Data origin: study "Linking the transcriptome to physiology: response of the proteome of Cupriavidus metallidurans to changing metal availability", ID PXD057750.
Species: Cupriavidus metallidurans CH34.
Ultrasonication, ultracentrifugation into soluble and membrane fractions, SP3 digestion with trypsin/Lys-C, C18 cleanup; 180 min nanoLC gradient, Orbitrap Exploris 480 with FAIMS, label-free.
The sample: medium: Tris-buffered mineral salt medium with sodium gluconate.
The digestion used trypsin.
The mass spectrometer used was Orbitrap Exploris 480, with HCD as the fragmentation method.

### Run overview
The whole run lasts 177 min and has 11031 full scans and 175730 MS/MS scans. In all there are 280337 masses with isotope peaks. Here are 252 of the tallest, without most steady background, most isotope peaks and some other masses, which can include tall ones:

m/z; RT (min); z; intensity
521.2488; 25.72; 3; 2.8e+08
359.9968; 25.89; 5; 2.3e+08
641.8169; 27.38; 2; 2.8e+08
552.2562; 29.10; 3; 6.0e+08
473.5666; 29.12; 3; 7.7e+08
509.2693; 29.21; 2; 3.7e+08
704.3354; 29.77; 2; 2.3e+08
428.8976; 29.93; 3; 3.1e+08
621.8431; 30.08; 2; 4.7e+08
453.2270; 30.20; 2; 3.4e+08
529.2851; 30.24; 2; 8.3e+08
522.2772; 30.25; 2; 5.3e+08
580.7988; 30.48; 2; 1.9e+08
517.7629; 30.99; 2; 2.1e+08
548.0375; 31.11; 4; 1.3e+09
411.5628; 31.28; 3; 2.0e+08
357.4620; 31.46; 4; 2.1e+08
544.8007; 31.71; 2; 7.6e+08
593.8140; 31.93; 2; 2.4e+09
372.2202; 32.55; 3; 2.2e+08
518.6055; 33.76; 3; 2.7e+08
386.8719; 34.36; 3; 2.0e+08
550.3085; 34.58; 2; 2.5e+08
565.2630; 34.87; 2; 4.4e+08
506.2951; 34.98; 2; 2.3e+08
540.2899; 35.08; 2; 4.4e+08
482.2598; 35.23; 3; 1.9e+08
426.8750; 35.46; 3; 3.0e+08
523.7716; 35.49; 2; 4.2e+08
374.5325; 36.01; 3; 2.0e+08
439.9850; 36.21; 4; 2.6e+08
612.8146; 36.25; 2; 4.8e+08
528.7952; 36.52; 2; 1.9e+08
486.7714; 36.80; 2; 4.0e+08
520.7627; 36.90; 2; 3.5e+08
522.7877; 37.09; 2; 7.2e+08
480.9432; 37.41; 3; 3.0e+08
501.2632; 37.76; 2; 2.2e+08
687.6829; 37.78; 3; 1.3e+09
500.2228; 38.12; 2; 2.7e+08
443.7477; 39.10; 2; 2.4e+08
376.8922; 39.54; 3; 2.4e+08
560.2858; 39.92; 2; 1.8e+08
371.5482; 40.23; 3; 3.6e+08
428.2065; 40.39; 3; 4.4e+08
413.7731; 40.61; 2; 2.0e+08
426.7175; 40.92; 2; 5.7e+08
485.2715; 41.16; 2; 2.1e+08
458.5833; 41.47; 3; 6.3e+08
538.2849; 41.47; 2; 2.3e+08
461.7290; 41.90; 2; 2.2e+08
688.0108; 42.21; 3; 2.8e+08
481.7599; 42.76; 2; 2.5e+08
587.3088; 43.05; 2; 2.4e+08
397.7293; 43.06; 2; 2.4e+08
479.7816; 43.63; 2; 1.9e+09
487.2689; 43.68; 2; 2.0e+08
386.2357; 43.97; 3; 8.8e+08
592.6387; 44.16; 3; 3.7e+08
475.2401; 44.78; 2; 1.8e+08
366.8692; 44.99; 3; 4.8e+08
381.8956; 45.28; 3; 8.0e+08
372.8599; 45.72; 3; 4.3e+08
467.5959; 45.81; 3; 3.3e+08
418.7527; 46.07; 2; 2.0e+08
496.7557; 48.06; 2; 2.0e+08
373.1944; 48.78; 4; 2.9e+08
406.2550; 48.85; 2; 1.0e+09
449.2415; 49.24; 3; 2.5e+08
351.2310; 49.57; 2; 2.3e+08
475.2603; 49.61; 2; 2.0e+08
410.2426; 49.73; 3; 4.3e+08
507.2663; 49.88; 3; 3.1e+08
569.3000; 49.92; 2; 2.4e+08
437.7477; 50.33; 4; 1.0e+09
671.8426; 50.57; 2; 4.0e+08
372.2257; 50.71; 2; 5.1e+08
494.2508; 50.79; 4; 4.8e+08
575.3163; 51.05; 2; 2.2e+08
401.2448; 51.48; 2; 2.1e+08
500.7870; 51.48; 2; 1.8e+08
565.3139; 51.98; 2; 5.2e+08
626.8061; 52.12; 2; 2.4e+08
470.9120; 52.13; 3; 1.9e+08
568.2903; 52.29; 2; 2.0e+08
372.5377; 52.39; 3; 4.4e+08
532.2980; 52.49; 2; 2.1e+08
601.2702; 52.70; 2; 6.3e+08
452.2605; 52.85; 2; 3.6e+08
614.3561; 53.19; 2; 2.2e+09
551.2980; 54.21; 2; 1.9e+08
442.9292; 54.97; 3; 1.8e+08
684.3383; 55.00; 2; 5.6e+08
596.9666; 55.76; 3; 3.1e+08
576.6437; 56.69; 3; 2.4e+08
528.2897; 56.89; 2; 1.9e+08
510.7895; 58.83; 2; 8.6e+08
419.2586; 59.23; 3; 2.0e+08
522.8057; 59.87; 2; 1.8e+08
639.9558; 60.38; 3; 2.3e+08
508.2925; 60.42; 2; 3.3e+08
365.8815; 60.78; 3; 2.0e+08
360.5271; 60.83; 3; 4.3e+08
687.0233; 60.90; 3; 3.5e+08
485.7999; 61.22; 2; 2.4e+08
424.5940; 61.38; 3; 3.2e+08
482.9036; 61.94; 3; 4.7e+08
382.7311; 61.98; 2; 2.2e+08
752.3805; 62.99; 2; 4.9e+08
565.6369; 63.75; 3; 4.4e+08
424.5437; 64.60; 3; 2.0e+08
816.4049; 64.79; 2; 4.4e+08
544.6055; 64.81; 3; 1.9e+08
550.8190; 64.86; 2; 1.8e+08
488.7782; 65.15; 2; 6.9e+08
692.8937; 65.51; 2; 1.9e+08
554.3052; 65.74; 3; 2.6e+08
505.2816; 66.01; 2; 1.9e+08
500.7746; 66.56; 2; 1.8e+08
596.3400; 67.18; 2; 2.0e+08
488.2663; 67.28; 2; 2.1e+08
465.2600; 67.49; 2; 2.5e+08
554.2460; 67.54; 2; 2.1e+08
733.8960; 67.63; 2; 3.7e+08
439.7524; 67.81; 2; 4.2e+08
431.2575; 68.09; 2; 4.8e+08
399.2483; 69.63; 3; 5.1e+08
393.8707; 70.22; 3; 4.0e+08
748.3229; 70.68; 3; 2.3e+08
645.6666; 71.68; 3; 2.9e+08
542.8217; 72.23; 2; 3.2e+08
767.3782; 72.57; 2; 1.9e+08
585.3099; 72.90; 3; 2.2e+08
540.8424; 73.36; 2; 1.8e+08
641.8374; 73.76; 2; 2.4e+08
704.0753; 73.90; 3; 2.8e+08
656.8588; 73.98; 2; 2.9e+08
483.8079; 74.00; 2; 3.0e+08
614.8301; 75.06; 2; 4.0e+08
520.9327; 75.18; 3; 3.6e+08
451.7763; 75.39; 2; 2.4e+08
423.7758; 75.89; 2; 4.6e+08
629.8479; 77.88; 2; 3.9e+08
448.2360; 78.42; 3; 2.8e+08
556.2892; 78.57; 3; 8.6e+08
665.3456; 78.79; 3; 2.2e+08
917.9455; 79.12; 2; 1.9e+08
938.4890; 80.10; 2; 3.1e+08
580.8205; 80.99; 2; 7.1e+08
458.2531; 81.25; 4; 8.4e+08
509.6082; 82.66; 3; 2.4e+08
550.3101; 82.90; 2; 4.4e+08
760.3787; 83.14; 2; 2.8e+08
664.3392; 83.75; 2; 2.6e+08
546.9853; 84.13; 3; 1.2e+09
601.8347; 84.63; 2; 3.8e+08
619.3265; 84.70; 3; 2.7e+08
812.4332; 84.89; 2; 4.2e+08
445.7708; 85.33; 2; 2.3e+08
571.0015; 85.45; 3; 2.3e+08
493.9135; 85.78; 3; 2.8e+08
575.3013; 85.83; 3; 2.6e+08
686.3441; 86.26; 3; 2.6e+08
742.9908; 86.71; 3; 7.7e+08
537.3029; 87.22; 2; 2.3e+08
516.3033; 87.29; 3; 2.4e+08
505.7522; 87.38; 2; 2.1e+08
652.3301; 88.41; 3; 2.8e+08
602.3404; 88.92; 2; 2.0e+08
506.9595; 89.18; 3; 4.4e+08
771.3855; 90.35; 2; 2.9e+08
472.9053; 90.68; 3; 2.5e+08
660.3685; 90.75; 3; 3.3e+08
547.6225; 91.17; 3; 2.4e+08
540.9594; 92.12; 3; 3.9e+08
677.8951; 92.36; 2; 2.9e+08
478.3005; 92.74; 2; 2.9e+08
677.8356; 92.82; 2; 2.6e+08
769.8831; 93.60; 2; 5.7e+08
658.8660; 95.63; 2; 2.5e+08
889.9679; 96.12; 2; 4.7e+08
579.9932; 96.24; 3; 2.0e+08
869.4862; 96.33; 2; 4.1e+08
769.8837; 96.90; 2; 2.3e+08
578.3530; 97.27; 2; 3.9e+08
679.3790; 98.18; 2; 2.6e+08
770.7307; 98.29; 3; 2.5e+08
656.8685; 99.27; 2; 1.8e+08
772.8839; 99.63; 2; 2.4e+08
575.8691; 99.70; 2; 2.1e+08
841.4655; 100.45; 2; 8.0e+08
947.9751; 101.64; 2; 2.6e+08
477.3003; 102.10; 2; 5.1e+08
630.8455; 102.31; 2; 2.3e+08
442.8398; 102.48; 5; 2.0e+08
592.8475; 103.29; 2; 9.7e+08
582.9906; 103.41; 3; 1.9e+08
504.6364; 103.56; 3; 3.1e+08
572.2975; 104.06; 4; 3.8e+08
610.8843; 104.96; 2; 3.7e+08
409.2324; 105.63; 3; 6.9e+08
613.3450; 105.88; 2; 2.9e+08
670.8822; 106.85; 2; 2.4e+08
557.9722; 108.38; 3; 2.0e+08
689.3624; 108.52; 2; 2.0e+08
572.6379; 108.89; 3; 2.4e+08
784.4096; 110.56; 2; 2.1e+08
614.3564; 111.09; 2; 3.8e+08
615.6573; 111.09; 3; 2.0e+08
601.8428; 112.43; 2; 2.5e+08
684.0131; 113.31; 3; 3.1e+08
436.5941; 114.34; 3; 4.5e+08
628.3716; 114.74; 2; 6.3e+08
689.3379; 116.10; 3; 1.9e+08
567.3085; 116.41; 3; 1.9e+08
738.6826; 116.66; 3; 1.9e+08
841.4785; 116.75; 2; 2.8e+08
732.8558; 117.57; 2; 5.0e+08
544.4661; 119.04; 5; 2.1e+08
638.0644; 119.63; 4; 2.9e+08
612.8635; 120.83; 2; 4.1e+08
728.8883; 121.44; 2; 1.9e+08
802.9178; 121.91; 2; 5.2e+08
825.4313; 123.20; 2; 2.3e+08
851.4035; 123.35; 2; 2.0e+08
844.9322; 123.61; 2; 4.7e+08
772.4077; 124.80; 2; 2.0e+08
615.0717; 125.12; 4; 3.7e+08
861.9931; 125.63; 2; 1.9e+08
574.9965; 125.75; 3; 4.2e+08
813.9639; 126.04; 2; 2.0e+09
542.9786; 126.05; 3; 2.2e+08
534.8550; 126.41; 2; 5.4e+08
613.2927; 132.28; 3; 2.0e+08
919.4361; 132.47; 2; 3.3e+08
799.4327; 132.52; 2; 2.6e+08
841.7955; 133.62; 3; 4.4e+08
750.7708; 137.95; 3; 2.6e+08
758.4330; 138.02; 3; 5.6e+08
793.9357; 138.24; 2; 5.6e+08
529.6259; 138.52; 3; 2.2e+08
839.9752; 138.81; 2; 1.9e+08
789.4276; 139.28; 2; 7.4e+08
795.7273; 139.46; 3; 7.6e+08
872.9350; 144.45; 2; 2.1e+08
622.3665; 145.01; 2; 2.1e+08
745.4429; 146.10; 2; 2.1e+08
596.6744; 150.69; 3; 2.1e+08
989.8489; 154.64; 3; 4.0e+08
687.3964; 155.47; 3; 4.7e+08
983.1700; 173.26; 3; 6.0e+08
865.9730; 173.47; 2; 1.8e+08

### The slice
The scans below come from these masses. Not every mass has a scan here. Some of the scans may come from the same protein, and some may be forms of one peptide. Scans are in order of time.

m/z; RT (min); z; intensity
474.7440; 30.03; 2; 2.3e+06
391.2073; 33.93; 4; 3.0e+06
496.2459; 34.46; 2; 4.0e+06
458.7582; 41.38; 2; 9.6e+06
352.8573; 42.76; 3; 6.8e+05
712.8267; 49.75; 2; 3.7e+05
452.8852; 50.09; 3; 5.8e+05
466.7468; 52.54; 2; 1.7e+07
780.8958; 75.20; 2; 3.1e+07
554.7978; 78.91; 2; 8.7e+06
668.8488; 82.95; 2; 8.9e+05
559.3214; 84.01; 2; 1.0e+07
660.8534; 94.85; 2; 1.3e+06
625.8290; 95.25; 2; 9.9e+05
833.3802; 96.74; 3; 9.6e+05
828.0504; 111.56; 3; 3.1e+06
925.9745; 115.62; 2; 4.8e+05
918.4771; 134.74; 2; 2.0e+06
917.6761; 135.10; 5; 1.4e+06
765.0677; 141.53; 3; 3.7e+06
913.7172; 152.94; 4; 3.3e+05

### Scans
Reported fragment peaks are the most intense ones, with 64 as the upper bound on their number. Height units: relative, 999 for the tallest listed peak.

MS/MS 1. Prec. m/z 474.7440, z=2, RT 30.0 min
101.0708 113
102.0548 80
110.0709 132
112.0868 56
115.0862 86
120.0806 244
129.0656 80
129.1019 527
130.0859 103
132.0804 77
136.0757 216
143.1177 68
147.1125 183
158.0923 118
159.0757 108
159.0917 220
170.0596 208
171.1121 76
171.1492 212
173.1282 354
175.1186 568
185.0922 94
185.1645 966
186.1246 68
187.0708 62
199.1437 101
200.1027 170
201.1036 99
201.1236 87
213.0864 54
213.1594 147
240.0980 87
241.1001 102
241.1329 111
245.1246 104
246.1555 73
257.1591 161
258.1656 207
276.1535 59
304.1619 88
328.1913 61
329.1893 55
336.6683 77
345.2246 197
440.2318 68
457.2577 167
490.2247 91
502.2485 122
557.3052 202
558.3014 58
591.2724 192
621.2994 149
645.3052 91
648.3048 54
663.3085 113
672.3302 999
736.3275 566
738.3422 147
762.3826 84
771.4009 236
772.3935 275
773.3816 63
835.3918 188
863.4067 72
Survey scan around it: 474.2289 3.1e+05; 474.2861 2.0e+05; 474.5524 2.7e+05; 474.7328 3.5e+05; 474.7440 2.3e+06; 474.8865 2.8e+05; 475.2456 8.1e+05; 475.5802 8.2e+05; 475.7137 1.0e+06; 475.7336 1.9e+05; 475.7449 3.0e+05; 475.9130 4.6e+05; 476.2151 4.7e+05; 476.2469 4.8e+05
Leading candidate: LVDM[Oxidation]EGIR (confidence 99%)
Fragment matches:
175.1186  y1
345.2246  y3
621.2994  y5
736.3275  y6
835.3918  y7
213.1594  b2
328.1913  b3
158.0923  y1-NH3
557.3052  y5-CH4SO
672.3302  y6-CH4SO
771.4009  y7-CH4SO
185.1645  a2
102.0548  E immonium
112.0868  R-NH3 immonium

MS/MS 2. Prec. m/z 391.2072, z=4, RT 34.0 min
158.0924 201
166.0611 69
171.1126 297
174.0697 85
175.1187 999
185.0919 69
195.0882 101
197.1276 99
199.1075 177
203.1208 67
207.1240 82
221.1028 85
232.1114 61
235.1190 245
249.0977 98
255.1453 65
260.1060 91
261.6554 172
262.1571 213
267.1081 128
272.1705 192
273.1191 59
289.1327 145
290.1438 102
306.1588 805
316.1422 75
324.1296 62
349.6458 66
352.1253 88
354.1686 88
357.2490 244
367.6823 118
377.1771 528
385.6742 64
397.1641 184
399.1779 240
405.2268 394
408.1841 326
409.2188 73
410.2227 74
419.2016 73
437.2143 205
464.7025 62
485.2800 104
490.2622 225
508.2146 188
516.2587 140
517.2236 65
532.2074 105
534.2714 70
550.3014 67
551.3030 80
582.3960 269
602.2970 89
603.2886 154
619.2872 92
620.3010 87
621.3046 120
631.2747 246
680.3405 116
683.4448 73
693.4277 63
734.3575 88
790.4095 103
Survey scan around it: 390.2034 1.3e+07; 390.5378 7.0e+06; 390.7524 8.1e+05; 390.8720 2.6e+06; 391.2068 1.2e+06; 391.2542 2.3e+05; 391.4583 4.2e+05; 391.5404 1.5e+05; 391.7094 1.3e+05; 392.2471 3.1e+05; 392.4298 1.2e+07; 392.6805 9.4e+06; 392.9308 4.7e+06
Leading candidate: none found

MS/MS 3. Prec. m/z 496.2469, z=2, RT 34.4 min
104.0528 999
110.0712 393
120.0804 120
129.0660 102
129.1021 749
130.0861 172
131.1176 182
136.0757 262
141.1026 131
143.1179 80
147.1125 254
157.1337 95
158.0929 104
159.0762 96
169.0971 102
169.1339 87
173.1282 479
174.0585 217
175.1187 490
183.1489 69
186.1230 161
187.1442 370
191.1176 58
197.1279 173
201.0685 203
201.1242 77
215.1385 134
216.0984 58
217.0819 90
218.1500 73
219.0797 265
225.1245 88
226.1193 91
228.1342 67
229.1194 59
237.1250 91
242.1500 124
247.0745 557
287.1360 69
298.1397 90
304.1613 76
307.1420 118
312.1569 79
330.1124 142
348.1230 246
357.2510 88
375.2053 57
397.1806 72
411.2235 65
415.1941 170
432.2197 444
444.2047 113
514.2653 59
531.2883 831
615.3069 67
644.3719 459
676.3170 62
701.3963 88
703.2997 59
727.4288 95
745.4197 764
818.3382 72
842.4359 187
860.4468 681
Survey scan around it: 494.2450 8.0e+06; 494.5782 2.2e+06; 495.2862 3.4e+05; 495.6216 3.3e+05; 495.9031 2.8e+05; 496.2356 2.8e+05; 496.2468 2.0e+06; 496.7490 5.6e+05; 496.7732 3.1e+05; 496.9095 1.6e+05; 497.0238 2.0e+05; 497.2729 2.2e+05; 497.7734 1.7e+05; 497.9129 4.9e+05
Leading candidate: MDTLVQER (confidence 99%)
Fragment matches:
175.1187  y1
304.1613  y2
432.2197  y3
531.2883  y4
644.3719  y5
745.4197  y6
860.4468  y7
247.0745  b2
348.1230  b3
158.0929  y1-NH3
287.1360  y2-NH3
415.1941  y3-NH3
514.2653  y4-NH3
842.4359  y7-H2O
330.1124  b3-H2O
219.0797  a2
187.1442  int. TL-CO
197.1279  int. TL-H2O
215.1385  int. TL
217.0819  int. DT
228.1342  int. VQ
104.0528  M immonium

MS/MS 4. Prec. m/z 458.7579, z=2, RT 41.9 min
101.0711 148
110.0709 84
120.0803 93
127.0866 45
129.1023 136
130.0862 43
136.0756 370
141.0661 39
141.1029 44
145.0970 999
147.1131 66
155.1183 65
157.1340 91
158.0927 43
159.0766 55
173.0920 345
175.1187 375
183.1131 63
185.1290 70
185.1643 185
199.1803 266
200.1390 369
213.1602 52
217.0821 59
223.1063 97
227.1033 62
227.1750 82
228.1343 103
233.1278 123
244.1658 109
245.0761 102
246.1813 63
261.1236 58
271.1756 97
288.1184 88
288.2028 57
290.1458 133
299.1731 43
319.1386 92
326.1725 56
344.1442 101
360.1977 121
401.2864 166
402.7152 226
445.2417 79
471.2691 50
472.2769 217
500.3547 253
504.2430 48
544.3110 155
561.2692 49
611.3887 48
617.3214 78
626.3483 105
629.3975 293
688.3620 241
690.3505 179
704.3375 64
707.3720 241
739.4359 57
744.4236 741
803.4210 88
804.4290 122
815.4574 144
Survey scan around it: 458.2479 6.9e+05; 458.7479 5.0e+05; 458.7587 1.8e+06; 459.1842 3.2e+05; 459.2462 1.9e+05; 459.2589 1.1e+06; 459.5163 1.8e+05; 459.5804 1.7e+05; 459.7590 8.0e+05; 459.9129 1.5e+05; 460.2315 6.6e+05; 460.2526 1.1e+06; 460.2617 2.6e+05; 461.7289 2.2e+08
Leading candidate: TADEVILR (confidence 99%)
Fragment matches:
175.1187  y1
288.2028  y2
401.2864  y3
500.3547  y4
629.3975  y5
744.4236  y6
815.4574  y7
173.0920  b2
288.1184  b3
158.0927  y1-NH3
271.1756  y2-NH3
611.3887  y5-H2O
145.0970  a2
344.1442  int. DEV
Probable second peptide in the scan: NIAIVDDR/2 at m/z 458.25, with b2 228.1343, y2 290.1458, b3 299.1731, y4 504.2430, y5 617.3214, b6 626.3483, y6 688.3620

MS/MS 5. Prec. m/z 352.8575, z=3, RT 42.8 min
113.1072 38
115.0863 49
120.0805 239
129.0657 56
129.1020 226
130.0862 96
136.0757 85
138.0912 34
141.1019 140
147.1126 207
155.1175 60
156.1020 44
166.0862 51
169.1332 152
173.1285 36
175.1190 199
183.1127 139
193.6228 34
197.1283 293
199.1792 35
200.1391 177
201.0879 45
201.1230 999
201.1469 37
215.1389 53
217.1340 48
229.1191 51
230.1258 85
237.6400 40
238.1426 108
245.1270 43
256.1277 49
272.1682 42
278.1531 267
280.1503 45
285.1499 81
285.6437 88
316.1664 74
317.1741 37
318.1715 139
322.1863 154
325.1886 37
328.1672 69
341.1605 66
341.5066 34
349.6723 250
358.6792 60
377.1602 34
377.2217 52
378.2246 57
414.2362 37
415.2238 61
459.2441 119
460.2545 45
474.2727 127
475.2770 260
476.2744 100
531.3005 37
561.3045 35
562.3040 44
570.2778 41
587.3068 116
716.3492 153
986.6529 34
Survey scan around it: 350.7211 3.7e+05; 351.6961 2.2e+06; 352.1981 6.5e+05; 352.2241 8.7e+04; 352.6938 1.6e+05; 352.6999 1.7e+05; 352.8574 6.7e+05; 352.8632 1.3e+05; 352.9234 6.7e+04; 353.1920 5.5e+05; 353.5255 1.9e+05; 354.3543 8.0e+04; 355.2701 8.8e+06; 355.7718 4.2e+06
Leading candidate: NLIEQHFR (confidence 99%)
Fragment matches:
175.1190  y1
322.1863  y2
459.2441  y3
230.1258  y3 2+
587.3068  y4
716.3492  y5
358.6792  y5 2+
415.2238  y6 2+
570.2778  y4-NH3
285.6437  y4-NH3 2+
349.6723  y5-H2O 2+
200.1391  a2
120.0805  F immonium

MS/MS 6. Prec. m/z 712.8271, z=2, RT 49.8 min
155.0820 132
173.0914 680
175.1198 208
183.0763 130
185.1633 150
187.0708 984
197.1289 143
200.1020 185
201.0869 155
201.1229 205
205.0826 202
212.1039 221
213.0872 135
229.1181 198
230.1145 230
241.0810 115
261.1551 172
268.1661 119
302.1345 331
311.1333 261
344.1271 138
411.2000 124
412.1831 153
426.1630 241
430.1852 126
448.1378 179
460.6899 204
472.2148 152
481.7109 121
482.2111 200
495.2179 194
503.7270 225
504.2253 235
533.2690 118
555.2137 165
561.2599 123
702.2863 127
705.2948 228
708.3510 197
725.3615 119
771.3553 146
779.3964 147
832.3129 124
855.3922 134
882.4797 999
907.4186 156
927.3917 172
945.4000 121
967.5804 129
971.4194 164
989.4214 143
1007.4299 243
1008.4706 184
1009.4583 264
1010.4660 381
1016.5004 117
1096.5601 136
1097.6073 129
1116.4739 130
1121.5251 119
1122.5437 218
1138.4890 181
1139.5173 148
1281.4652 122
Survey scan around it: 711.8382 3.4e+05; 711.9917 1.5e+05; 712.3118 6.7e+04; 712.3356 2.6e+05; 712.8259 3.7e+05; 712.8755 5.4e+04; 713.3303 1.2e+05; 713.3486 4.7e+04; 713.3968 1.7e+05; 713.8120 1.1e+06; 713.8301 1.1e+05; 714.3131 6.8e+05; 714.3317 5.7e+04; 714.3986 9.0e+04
Leading candidate: unidentified

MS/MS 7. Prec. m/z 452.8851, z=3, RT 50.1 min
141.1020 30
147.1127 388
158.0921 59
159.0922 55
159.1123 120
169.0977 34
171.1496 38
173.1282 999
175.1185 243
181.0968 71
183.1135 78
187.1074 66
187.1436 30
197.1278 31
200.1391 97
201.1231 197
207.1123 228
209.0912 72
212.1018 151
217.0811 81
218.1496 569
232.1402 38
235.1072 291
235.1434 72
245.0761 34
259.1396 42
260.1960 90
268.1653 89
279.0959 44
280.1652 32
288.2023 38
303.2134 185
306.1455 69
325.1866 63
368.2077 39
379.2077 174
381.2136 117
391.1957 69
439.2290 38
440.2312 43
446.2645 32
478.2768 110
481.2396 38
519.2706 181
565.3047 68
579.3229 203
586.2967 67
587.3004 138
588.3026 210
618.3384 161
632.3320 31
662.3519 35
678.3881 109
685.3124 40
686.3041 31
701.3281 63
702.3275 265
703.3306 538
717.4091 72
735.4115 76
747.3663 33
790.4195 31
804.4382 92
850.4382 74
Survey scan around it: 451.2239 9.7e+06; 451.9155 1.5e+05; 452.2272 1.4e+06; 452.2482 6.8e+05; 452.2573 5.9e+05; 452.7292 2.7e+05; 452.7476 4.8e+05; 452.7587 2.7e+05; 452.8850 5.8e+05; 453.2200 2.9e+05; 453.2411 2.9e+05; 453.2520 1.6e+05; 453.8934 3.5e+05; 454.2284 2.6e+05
Leading candidate: VYDEDGLFDKR (confidence 90%)
Fragment matches:
175.1185  y1
303.2134  y2
565.3047  y4
678.3881  y5
735.4115  y6
368.2077  y6 2+
850.4382  y7
158.0921  y1-NH3
717.4091  y6-H2O
481.2396  y8-H2O 2+
235.1434  a2

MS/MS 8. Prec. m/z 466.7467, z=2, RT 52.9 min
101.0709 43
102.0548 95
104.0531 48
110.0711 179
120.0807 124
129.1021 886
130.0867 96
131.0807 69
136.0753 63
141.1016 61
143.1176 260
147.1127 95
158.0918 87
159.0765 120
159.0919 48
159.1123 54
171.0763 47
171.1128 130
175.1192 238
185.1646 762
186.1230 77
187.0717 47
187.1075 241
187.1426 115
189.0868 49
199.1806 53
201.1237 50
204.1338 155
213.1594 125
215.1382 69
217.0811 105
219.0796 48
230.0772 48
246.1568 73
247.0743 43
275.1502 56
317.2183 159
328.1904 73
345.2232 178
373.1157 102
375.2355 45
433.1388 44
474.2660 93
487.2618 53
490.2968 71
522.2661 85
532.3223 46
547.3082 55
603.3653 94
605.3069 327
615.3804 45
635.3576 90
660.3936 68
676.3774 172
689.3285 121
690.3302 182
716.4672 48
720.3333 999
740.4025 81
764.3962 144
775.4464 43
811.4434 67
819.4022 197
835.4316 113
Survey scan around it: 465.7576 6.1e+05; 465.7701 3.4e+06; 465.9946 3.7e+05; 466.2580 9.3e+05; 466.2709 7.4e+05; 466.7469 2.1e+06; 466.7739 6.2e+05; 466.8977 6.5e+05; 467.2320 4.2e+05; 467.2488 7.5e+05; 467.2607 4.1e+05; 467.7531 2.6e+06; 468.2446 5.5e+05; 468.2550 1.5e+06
Compared with scan 1, this peptide measures about 15.99 Da lighter. Recurring here: that scan's b2, y1 and y3. Moved by the same mass: that scan's y5 to 605.3069, y6 to 720.3333, y7 to 819.4022.
Leading candidate: LVDMEGIR (confidence 99%)
Fragment matches:
175.1192  y1
345.2232  y3
474.2660  y4
605.3069  y5
720.3333  y6
819.4022  y7
213.1594  b2
158.0918  y1-NH3
185.1646  a2
433.1388  int. DMEG
102.0548  E immonium
104.0531  M immonium

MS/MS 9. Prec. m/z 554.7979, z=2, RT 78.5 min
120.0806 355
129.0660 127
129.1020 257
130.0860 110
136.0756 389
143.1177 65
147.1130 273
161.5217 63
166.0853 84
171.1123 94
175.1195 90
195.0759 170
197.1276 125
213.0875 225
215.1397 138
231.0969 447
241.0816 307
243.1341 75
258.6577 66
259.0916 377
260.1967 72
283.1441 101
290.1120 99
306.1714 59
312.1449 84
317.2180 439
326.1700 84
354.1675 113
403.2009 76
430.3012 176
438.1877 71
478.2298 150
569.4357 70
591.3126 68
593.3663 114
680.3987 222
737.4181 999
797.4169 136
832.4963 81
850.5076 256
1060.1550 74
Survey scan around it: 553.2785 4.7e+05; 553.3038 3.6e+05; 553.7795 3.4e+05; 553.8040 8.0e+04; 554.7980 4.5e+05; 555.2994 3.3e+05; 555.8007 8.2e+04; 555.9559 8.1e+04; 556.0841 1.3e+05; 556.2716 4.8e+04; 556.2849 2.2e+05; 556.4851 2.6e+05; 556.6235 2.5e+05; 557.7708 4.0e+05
Leading candidate: EEIGSYLGLK (confidence 98%)
Fragment matches:
147.1130  y1
260.1967  y2
317.2180  y3
430.3012  y4
593.3663  y5
680.3987  y6
737.4181  y7
850.5076  y8
259.0916  b2
129.1020  y1-H2O
130.0860  y1-NH3
832.4963  y8-H2O
241.0816  b2-H2O
354.1675  b3-H2O
231.0969  a2
143.1177  int. IG-CO
171.1123  int. IG
215.1397  int. EI-CO
243.1341  int. EI
136.0756  Y immonium

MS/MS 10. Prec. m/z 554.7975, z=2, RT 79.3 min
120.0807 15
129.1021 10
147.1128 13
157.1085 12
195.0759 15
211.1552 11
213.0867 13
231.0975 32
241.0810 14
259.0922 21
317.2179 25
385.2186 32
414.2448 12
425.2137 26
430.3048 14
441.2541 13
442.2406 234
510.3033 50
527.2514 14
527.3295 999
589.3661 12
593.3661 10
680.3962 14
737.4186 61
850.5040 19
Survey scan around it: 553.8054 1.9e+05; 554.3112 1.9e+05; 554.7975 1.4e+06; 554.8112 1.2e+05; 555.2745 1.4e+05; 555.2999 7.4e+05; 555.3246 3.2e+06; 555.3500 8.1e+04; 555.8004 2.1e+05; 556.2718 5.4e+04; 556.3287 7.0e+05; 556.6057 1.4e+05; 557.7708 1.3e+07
Same precursor as scan 9. Recurring here: that scan's b2, y1, y3, y4, y5, y6, y7 and y8.
Leading candidate: EEIGSYLGLK (confidence 90%)
Fragment matches:
147.1128  y1
317.2179  y3
430.3048  y4
593.3661  y5
680.3962  y6
737.4186  y7
850.5040  y8
259.0922  b2
129.1021  y1-H2O
241.0810  b2-H2O
231.0975  a2

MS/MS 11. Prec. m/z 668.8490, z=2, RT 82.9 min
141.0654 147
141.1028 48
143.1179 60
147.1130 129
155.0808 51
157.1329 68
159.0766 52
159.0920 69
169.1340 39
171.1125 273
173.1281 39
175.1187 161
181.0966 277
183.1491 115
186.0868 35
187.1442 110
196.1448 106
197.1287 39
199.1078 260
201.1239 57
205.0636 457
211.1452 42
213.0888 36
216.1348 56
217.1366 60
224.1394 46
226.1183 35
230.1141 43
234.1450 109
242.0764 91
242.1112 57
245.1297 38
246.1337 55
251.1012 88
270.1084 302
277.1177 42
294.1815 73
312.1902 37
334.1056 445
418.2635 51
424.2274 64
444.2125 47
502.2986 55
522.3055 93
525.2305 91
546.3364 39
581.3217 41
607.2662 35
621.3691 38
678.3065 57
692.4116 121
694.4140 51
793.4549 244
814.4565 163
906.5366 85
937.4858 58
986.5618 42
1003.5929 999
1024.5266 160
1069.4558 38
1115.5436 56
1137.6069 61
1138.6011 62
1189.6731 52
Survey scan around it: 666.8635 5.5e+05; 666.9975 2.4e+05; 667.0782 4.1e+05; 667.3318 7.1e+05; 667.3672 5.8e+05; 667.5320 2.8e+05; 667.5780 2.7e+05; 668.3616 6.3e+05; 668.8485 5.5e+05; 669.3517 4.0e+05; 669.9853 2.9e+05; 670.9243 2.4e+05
Leading candidate: M[Oxidation]GEPLTAVYAIR (confidence 99%)
Fragment matches:
175.1187  y1
522.3055  y4
621.3691  y5
692.4116  y6
793.4549  y7
906.5366  y8
1003.5929  y9
502.2986  y9 2+
205.0636  b2
334.1056  b3
986.5618  y9-NH3
141.0654  b2-CH4SO
270.1084  b3-CH4SO
294.1815  int. PLT-H2O
312.1902  int. PLT

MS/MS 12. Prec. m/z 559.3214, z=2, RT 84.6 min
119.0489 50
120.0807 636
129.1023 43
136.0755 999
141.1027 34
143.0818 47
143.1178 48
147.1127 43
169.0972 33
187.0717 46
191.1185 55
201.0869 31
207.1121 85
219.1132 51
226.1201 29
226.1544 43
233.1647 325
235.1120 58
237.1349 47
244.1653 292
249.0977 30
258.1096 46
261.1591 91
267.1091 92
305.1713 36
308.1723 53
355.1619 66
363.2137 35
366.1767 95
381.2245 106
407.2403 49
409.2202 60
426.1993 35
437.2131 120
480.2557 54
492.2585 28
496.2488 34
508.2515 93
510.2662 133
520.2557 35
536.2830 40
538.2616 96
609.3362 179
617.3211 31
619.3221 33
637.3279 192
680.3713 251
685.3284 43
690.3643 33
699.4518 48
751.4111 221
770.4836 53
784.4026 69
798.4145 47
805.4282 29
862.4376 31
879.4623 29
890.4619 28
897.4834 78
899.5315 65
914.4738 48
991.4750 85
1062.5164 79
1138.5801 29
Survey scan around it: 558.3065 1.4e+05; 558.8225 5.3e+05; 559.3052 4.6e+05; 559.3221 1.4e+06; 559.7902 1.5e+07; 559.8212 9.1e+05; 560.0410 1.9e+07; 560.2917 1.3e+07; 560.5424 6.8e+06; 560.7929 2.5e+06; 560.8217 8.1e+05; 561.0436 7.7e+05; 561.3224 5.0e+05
Leading candidate: FAEAGLIQIR (confidence 90%)
Fragment matches:
699.4518  y6
770.4836  y7
899.5315  y8
219.1132  b2
191.1185  a2
120.0807  F immonium
Probable second peptide in the scan: LFTEGIHVPAGEAYAAVEHPK/4 at m/z 559.79, with y1 147.1127, y2 244.1653, b2 261.1591, y3 381.2245, y4 510.2662, y5 609.3362, y6 680.3713, y7 751.4111, b7 798.4145, b8 897.4834, y8 914.4738

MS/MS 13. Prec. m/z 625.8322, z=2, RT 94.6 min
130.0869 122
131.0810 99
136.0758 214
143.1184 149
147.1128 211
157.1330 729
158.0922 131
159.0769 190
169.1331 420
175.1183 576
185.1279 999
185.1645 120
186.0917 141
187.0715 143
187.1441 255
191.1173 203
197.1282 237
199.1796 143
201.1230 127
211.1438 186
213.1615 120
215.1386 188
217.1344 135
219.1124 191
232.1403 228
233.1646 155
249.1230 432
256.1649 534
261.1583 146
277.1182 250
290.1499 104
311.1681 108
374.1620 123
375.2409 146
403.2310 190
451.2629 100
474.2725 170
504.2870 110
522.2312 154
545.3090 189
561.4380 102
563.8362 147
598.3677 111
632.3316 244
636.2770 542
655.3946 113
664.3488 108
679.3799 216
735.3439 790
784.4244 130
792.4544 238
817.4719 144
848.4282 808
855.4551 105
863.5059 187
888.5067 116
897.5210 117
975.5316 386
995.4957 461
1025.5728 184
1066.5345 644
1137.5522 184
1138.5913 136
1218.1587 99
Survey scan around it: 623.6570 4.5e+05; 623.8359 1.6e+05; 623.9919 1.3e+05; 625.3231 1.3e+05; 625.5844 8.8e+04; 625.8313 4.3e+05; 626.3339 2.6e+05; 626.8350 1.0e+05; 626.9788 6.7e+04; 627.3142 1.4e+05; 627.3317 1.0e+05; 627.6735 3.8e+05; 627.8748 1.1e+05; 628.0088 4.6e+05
Leading candidate: LAAFLVNMSER (confidence 99%)
Fragment matches:
175.1183  y1
522.2312  y4
636.2770  y5
735.3439  y6
848.4282  y7
995.4957  y8
1066.5345  y9
185.1279  b2
256.1649  b3
403.2310  b4
158.0922  y1-NH3
374.1620  y3-NH3
157.1330  a2
375.2409  a4
185.1645  int. LV-CO
191.1173  int. AF-CO
213.1615  int. LV
219.1124  int. AF
233.1646  int. FL-CO
261.1583  int. FL
290.1499  int. AAF
474.2725  int. FLVN

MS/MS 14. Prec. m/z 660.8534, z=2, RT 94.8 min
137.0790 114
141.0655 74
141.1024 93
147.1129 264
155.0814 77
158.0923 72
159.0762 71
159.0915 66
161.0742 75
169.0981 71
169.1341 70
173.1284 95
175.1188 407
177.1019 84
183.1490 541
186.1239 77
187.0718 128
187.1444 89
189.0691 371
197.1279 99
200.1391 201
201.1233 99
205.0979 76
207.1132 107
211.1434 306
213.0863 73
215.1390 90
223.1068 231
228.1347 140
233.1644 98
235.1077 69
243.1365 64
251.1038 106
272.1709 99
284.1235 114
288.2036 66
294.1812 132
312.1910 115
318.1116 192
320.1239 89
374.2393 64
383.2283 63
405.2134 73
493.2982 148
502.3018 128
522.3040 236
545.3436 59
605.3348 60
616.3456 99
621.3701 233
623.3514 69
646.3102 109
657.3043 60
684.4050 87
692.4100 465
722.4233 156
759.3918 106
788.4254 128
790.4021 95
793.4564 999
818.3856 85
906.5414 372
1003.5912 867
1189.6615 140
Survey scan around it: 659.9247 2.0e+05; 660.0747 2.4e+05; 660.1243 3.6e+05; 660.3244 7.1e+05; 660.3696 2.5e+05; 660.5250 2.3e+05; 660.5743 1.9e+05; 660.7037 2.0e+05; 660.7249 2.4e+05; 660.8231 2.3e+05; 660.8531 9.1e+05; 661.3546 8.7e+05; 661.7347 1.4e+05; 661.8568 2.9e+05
Compared with scan 11, the neutral mass is about 15.99 Da lighter. Recurring here: scan 11's y1, y4, y5, y6, y7, y8, y9 and y9 2+. Shifted by that mass: scan 11's b2 to 189.0691, b3 to 318.1116.
Leading candidate: MGEPLTAVYAIR (confidence 99%)
Fragment matches:
175.1188  y1
288.2036  y2
522.3040  y4
621.3701  y5
692.4100  y6
793.4564  y7
906.5414  y8
1003.5912  y9
502.3018  y9 2+
1189.6615  y11
189.0691  b2
318.1116  b3
158.0923  y1-NH3
493.2982  y9-H2O 2+
161.0742  a2
159.0762  int. GE-CO
183.1490  int. PL-CO
187.0718  int. GE
187.1444  int. LT-CO
197.1279  int. LT-H2O
207.1132  int. YA-CO
211.1434  int. PL
215.1390  int. LT
235.1077  int. YA
284.1235  int. GEP
294.1812  int. PLT-H2O
312.1910  int. PLT
383.2283  int. PLTA
405.2134  int. AVYA

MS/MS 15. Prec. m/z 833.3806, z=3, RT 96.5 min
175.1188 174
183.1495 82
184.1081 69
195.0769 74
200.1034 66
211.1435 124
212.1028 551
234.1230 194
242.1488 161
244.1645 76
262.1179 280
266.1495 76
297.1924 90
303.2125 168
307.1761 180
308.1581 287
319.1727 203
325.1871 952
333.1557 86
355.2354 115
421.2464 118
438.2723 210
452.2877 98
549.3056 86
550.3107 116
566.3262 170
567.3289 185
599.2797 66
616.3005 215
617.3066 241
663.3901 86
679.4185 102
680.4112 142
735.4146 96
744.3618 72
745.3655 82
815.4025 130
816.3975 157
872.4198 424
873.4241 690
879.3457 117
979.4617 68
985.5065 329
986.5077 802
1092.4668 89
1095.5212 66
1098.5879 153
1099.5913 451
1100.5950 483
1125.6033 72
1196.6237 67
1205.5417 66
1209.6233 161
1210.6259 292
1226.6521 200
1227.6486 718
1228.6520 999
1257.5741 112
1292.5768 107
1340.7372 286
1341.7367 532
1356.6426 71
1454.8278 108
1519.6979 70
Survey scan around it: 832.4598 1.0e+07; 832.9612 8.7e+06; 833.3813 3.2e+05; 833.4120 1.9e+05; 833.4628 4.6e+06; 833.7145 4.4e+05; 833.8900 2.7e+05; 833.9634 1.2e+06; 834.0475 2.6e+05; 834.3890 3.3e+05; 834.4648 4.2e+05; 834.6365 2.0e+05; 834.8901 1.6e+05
Relative to scan 7, this peptide measures about 1141.49 Da heavier. Recurring here: that scan's y1, y2 and y6.
Leading candidate: NFAAGM[Oxidation]SGGVAYVYDEDGLFDKR (confidence 90%)
Fragment matches:
175.1188  y1
303.2125  y2
735.4146  y6
1257.5741  y10
1356.6426  y11
1519.6979  y12
262.1179  b2
333.1557  b3
234.1230  a2
Probable second peptide in the scan: NPLIQIIGAQPAEGSR/2 at m/z 832.46, with b2 212.1028, y3 319.1727, b3 325.1871, b4 438.2723, b5 566.3262, y6 616.3005, y7 744.3618, y8 815.4025, y9 872.4198, y10 985.5065, y11 1098.5879, y12 1226.6521

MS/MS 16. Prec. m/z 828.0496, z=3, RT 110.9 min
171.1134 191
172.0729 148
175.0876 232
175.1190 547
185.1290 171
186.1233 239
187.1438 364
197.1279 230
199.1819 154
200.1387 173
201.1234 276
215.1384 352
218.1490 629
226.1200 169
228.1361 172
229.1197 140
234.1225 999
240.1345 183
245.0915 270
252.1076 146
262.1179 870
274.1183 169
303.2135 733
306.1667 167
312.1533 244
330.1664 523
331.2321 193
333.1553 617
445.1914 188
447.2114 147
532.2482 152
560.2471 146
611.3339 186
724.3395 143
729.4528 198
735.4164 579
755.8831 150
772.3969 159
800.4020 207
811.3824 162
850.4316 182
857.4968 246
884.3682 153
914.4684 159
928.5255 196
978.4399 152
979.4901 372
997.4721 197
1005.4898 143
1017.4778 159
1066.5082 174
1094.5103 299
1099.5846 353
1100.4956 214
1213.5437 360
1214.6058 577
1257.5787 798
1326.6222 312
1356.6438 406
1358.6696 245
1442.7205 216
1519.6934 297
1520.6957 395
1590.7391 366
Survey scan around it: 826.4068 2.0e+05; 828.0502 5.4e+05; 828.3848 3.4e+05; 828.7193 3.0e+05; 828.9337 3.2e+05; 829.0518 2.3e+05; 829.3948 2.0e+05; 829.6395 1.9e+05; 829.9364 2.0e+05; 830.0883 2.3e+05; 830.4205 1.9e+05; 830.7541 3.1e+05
Compared with scan 15, the neutral mass is about 15.99 Da lighter. The peaks in common include that scan's b2, b3, y1, y2, y6, y10, y11 and y12.
Leading candidate: NFAAGMSGGVAYVYDEDGLFDKR (confidence 99%)
Fragment matches:
175.1190  y1
303.2135  y2
735.4164  y6
850.4316  y7
979.4901  y8
1094.5103  y9
1257.5787  y10
1356.6438  y11
1519.6934  y12
1590.7391  y13
262.1179  b2
333.1553  b3
245.0915  b2-NH3
234.1225  a2
171.1134  int. VA
228.1361  int. GVA
1520.6957  y12 isotope

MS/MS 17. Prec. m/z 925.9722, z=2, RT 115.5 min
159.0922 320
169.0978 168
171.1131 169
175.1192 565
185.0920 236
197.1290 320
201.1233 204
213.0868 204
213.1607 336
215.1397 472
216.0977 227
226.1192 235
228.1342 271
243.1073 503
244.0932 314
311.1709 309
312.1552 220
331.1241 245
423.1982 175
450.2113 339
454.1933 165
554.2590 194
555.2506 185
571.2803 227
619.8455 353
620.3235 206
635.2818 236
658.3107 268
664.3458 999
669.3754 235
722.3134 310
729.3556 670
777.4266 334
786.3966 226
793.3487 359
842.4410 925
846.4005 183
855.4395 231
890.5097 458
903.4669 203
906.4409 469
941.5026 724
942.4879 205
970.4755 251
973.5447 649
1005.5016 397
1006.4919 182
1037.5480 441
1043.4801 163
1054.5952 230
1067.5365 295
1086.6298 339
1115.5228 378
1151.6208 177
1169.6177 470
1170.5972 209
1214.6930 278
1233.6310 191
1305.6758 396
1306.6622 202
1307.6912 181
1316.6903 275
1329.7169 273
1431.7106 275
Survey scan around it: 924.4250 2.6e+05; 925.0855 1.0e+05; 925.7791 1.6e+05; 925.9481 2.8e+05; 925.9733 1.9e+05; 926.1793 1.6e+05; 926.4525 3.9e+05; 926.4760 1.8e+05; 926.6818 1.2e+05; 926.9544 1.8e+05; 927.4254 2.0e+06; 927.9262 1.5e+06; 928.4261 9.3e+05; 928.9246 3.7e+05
Leading candidate: EISQDQIM[Oxidation]LITLGSMR (confidence 90%)
Fragment matches:
175.1192  y1
450.2113  y4
664.3458  y6
777.4266  y7
890.5097  y8
1037.5480  y9
973.5447  y9-CH4SO
1086.6298  y10-CH4SO
1214.6930  y11-CH4SO
1329.7169  y12-CH4SO
312.1552  b3-H2O
215.1397  a2

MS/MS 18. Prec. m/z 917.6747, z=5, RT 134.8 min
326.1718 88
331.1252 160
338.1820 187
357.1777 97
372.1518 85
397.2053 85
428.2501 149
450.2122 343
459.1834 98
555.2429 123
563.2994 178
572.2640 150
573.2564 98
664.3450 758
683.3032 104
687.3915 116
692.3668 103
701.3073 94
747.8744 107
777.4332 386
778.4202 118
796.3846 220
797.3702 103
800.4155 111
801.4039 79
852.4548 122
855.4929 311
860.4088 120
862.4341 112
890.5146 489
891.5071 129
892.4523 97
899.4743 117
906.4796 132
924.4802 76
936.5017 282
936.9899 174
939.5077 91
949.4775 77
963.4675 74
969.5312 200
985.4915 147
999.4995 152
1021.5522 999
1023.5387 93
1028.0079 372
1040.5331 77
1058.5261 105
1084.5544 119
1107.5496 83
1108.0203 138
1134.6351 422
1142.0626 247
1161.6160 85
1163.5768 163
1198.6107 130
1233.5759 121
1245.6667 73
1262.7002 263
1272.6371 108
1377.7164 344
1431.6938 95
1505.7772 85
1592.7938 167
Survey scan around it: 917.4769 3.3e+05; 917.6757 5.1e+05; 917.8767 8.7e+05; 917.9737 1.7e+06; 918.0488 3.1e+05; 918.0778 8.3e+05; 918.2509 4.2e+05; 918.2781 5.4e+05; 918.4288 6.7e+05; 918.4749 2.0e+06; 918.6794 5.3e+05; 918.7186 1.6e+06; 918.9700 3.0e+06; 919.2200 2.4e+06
Against scan 17, this peptide measures about 2733.41 Da heavier. Shared peaks include that scan's y4, y6, y7 and y8.
Leading candidate: FDDLQSLSGTLPSLQQQFLRLM[Oxidation]SKEISQDQIMLITLGSMR (confidence 90%)
Fragment matches:
450.2122  y4
563.2994  y5
664.3450  y6
777.4332  y7
890.5146  y8
1021.5522  y9
1134.6351  y10
1262.7002  y11
1377.7164  y12
1505.7772  y13
1592.7938  y14
1245.6667  y11-NH3
1431.6938  b25-NH3 2+
331.1252  int. SQD
357.1777  int. DLQ
372.1518  int. QDQ
459.1834  int. SQDQ

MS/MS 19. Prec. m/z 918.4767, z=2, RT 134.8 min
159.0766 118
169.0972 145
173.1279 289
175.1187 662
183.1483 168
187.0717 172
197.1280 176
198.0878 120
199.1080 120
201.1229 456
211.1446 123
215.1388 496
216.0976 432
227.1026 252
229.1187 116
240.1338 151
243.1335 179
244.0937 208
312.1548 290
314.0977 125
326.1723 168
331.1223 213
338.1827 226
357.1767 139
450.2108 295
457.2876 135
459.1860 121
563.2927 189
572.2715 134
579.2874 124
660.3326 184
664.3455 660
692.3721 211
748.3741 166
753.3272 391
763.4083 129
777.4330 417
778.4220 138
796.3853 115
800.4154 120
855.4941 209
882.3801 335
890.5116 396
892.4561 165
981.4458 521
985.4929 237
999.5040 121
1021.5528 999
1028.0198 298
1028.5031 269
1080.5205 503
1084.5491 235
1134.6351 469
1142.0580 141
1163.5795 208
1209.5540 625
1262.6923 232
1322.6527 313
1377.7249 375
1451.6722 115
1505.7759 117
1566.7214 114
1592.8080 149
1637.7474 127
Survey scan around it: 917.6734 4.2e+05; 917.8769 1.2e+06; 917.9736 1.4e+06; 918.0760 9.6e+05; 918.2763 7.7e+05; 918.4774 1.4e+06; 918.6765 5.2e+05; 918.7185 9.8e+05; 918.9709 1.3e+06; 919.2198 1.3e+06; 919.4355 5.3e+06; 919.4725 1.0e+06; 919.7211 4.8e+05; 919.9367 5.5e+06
Leading candidate: EISQDQIMLITLGSMR via the M+1 peak (confidence 99%)
Fragment matches:
175.1187  y1
450.2108  y4
563.2927  y5
664.3455  y6
777.4330  y7
890.5116  y8
1021.5528  y9
1134.6351  y10
1262.6923  y11
1377.7249  y12
1505.7759  y13
1592.8080  y14
243.1335  b2
312.1548  b3-H2O
796.3853  b7-H2O
215.1388  a2
331.1223  int. SQD
357.1767  int. DQI
459.1860  int. SQDQ

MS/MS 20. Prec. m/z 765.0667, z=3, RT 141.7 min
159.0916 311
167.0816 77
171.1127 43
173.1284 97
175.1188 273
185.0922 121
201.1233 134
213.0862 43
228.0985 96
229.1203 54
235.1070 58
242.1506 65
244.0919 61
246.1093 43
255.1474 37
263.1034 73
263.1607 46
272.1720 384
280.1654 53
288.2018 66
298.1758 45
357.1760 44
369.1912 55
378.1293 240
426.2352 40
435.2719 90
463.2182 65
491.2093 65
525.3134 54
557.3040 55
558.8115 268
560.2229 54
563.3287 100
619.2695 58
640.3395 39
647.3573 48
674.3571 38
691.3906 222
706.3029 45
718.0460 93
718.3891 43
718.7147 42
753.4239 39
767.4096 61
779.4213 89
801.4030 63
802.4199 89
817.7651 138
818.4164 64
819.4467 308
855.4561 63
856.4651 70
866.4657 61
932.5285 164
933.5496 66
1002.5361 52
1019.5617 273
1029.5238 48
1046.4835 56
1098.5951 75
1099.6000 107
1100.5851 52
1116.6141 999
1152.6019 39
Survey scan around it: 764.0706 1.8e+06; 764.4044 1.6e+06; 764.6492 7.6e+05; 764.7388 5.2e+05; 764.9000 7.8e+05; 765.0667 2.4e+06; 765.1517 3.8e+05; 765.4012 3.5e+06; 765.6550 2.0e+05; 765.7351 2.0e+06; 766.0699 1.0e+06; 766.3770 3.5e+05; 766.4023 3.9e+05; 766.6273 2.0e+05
Leading candidate: FDDLQSLSGTLPSLQQQFLR (confidence 99%)
Fragment matches:
175.1188  y1
288.2018  y2
435.2719  y3
563.3287  y4
691.3906  y5
819.4467  y6
932.5285  y7
1019.5617  y8
1116.6141  y9
558.8115  y9 2+
263.1034  b2
378.1293  b3
491.2093  b4
619.2695  b5
706.3029  b6
674.3571  y5-NH3
802.4199  y6-NH3
1002.5361  y8-NH3
1098.5951  y9-H2O
1046.4835  b10-H2O
235.1070  a2
463.2182  a4
167.0816  int. PS-H2O
173.1284  int. SL-CO
185.0922  int. PS
201.1233  int. SL
228.0985  int. SGT-H2O
242.1506  int. LQ
246.1093  int. SGT
280.1654  int. LPS-H2O
298.1758  int. LPS
357.1760  int. DLQ
426.2352  int. PSLQ

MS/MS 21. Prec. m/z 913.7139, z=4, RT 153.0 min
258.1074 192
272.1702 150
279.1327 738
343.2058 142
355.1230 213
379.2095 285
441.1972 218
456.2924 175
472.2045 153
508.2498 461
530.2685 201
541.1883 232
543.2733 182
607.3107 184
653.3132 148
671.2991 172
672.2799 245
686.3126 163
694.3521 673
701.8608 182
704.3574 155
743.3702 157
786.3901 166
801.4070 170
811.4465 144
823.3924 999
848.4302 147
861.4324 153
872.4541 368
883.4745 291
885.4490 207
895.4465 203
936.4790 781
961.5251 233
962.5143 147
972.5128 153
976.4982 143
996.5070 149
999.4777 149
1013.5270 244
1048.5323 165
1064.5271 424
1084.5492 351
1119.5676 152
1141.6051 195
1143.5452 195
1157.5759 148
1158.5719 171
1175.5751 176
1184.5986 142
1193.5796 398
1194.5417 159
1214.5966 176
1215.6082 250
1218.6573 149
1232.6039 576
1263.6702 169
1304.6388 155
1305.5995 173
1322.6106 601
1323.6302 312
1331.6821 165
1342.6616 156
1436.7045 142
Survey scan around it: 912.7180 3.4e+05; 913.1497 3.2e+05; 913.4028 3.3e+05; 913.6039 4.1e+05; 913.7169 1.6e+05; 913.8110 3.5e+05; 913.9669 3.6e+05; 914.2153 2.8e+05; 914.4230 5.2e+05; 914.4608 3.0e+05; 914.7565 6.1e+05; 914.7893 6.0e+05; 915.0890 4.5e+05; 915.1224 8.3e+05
Leading candidate: no confident match
A peptide near this m/z would explain some peaks: EQNADIQLDDYIEEQIESVEFGR/3 at m/z 914.09, with b2 258.1074, y3 379.2095, y4 508.2498, b6 671.2991, y6 694.3521, y7 823.3924, y8 936.4790, y10 1193.5796

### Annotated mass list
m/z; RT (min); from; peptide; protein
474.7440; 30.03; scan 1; LVDM[Oxidation]EGIR; fnrL
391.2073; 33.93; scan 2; unlabelled; -
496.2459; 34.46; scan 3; MDTLVQER; fnrL
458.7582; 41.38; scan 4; TADEVILR; gltB
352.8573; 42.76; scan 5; NLIEQHFR; gltB
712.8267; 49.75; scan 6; unlabelled; -
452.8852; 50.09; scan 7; VYDEDGLFDKR; gltB
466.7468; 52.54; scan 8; LVDMEGIR; fnrL
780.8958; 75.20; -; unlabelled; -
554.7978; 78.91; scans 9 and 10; EEIGSYLGLK; fnrL
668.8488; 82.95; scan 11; M[Oxidation]GEPLTAVYAIR; fnrL
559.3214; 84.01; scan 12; FAEAGLIQIR; fnrL
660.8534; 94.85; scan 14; MGEPLTAVYAIR; fnrL
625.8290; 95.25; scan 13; LAAFLVNMSER; fnrL
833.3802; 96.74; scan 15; NFAAGM[Oxidation]SGGVAYVYDEDGLFDKR; gltB
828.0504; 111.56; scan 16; NFAAGMSGGVAYVYDEDGLFDKR; gltB
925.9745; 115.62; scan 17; EISQDQIM[Oxidation]LITLGSMR; fnrL
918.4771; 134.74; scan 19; EISQDQIMLITLGSMR via the M+1 peak; fnrL
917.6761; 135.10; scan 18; FDDLQSLSGTLPSLQQQFLRLM[Oxidation]SKEISQDQIMLITLGSMR; fnrL
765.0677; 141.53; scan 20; FDDLQSLSGTLPSLQQQFLR; fnrL
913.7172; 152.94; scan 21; unlabelled; -

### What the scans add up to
- Scans 1, 3, 8, 9, 10, 11, 12, 13, 14, 17, 18, 19 and 20: 9 peptides of Transcriptional regulator (Crp/Fnr family) (fnrL, Q1LLR0). These scans cover residues 27-34, 46-57, 111-150, 155-165, 183-192, 203-212 and 218-225 of its 232 residues.
- Scans 4, 5, 7, 15 and 16: 4 peptides of Glutamate synthase [NADPH] large chain (gltB, Q1LI91). These scans cover residues 1507-1529 and 1563-1578 of its 1631 residues.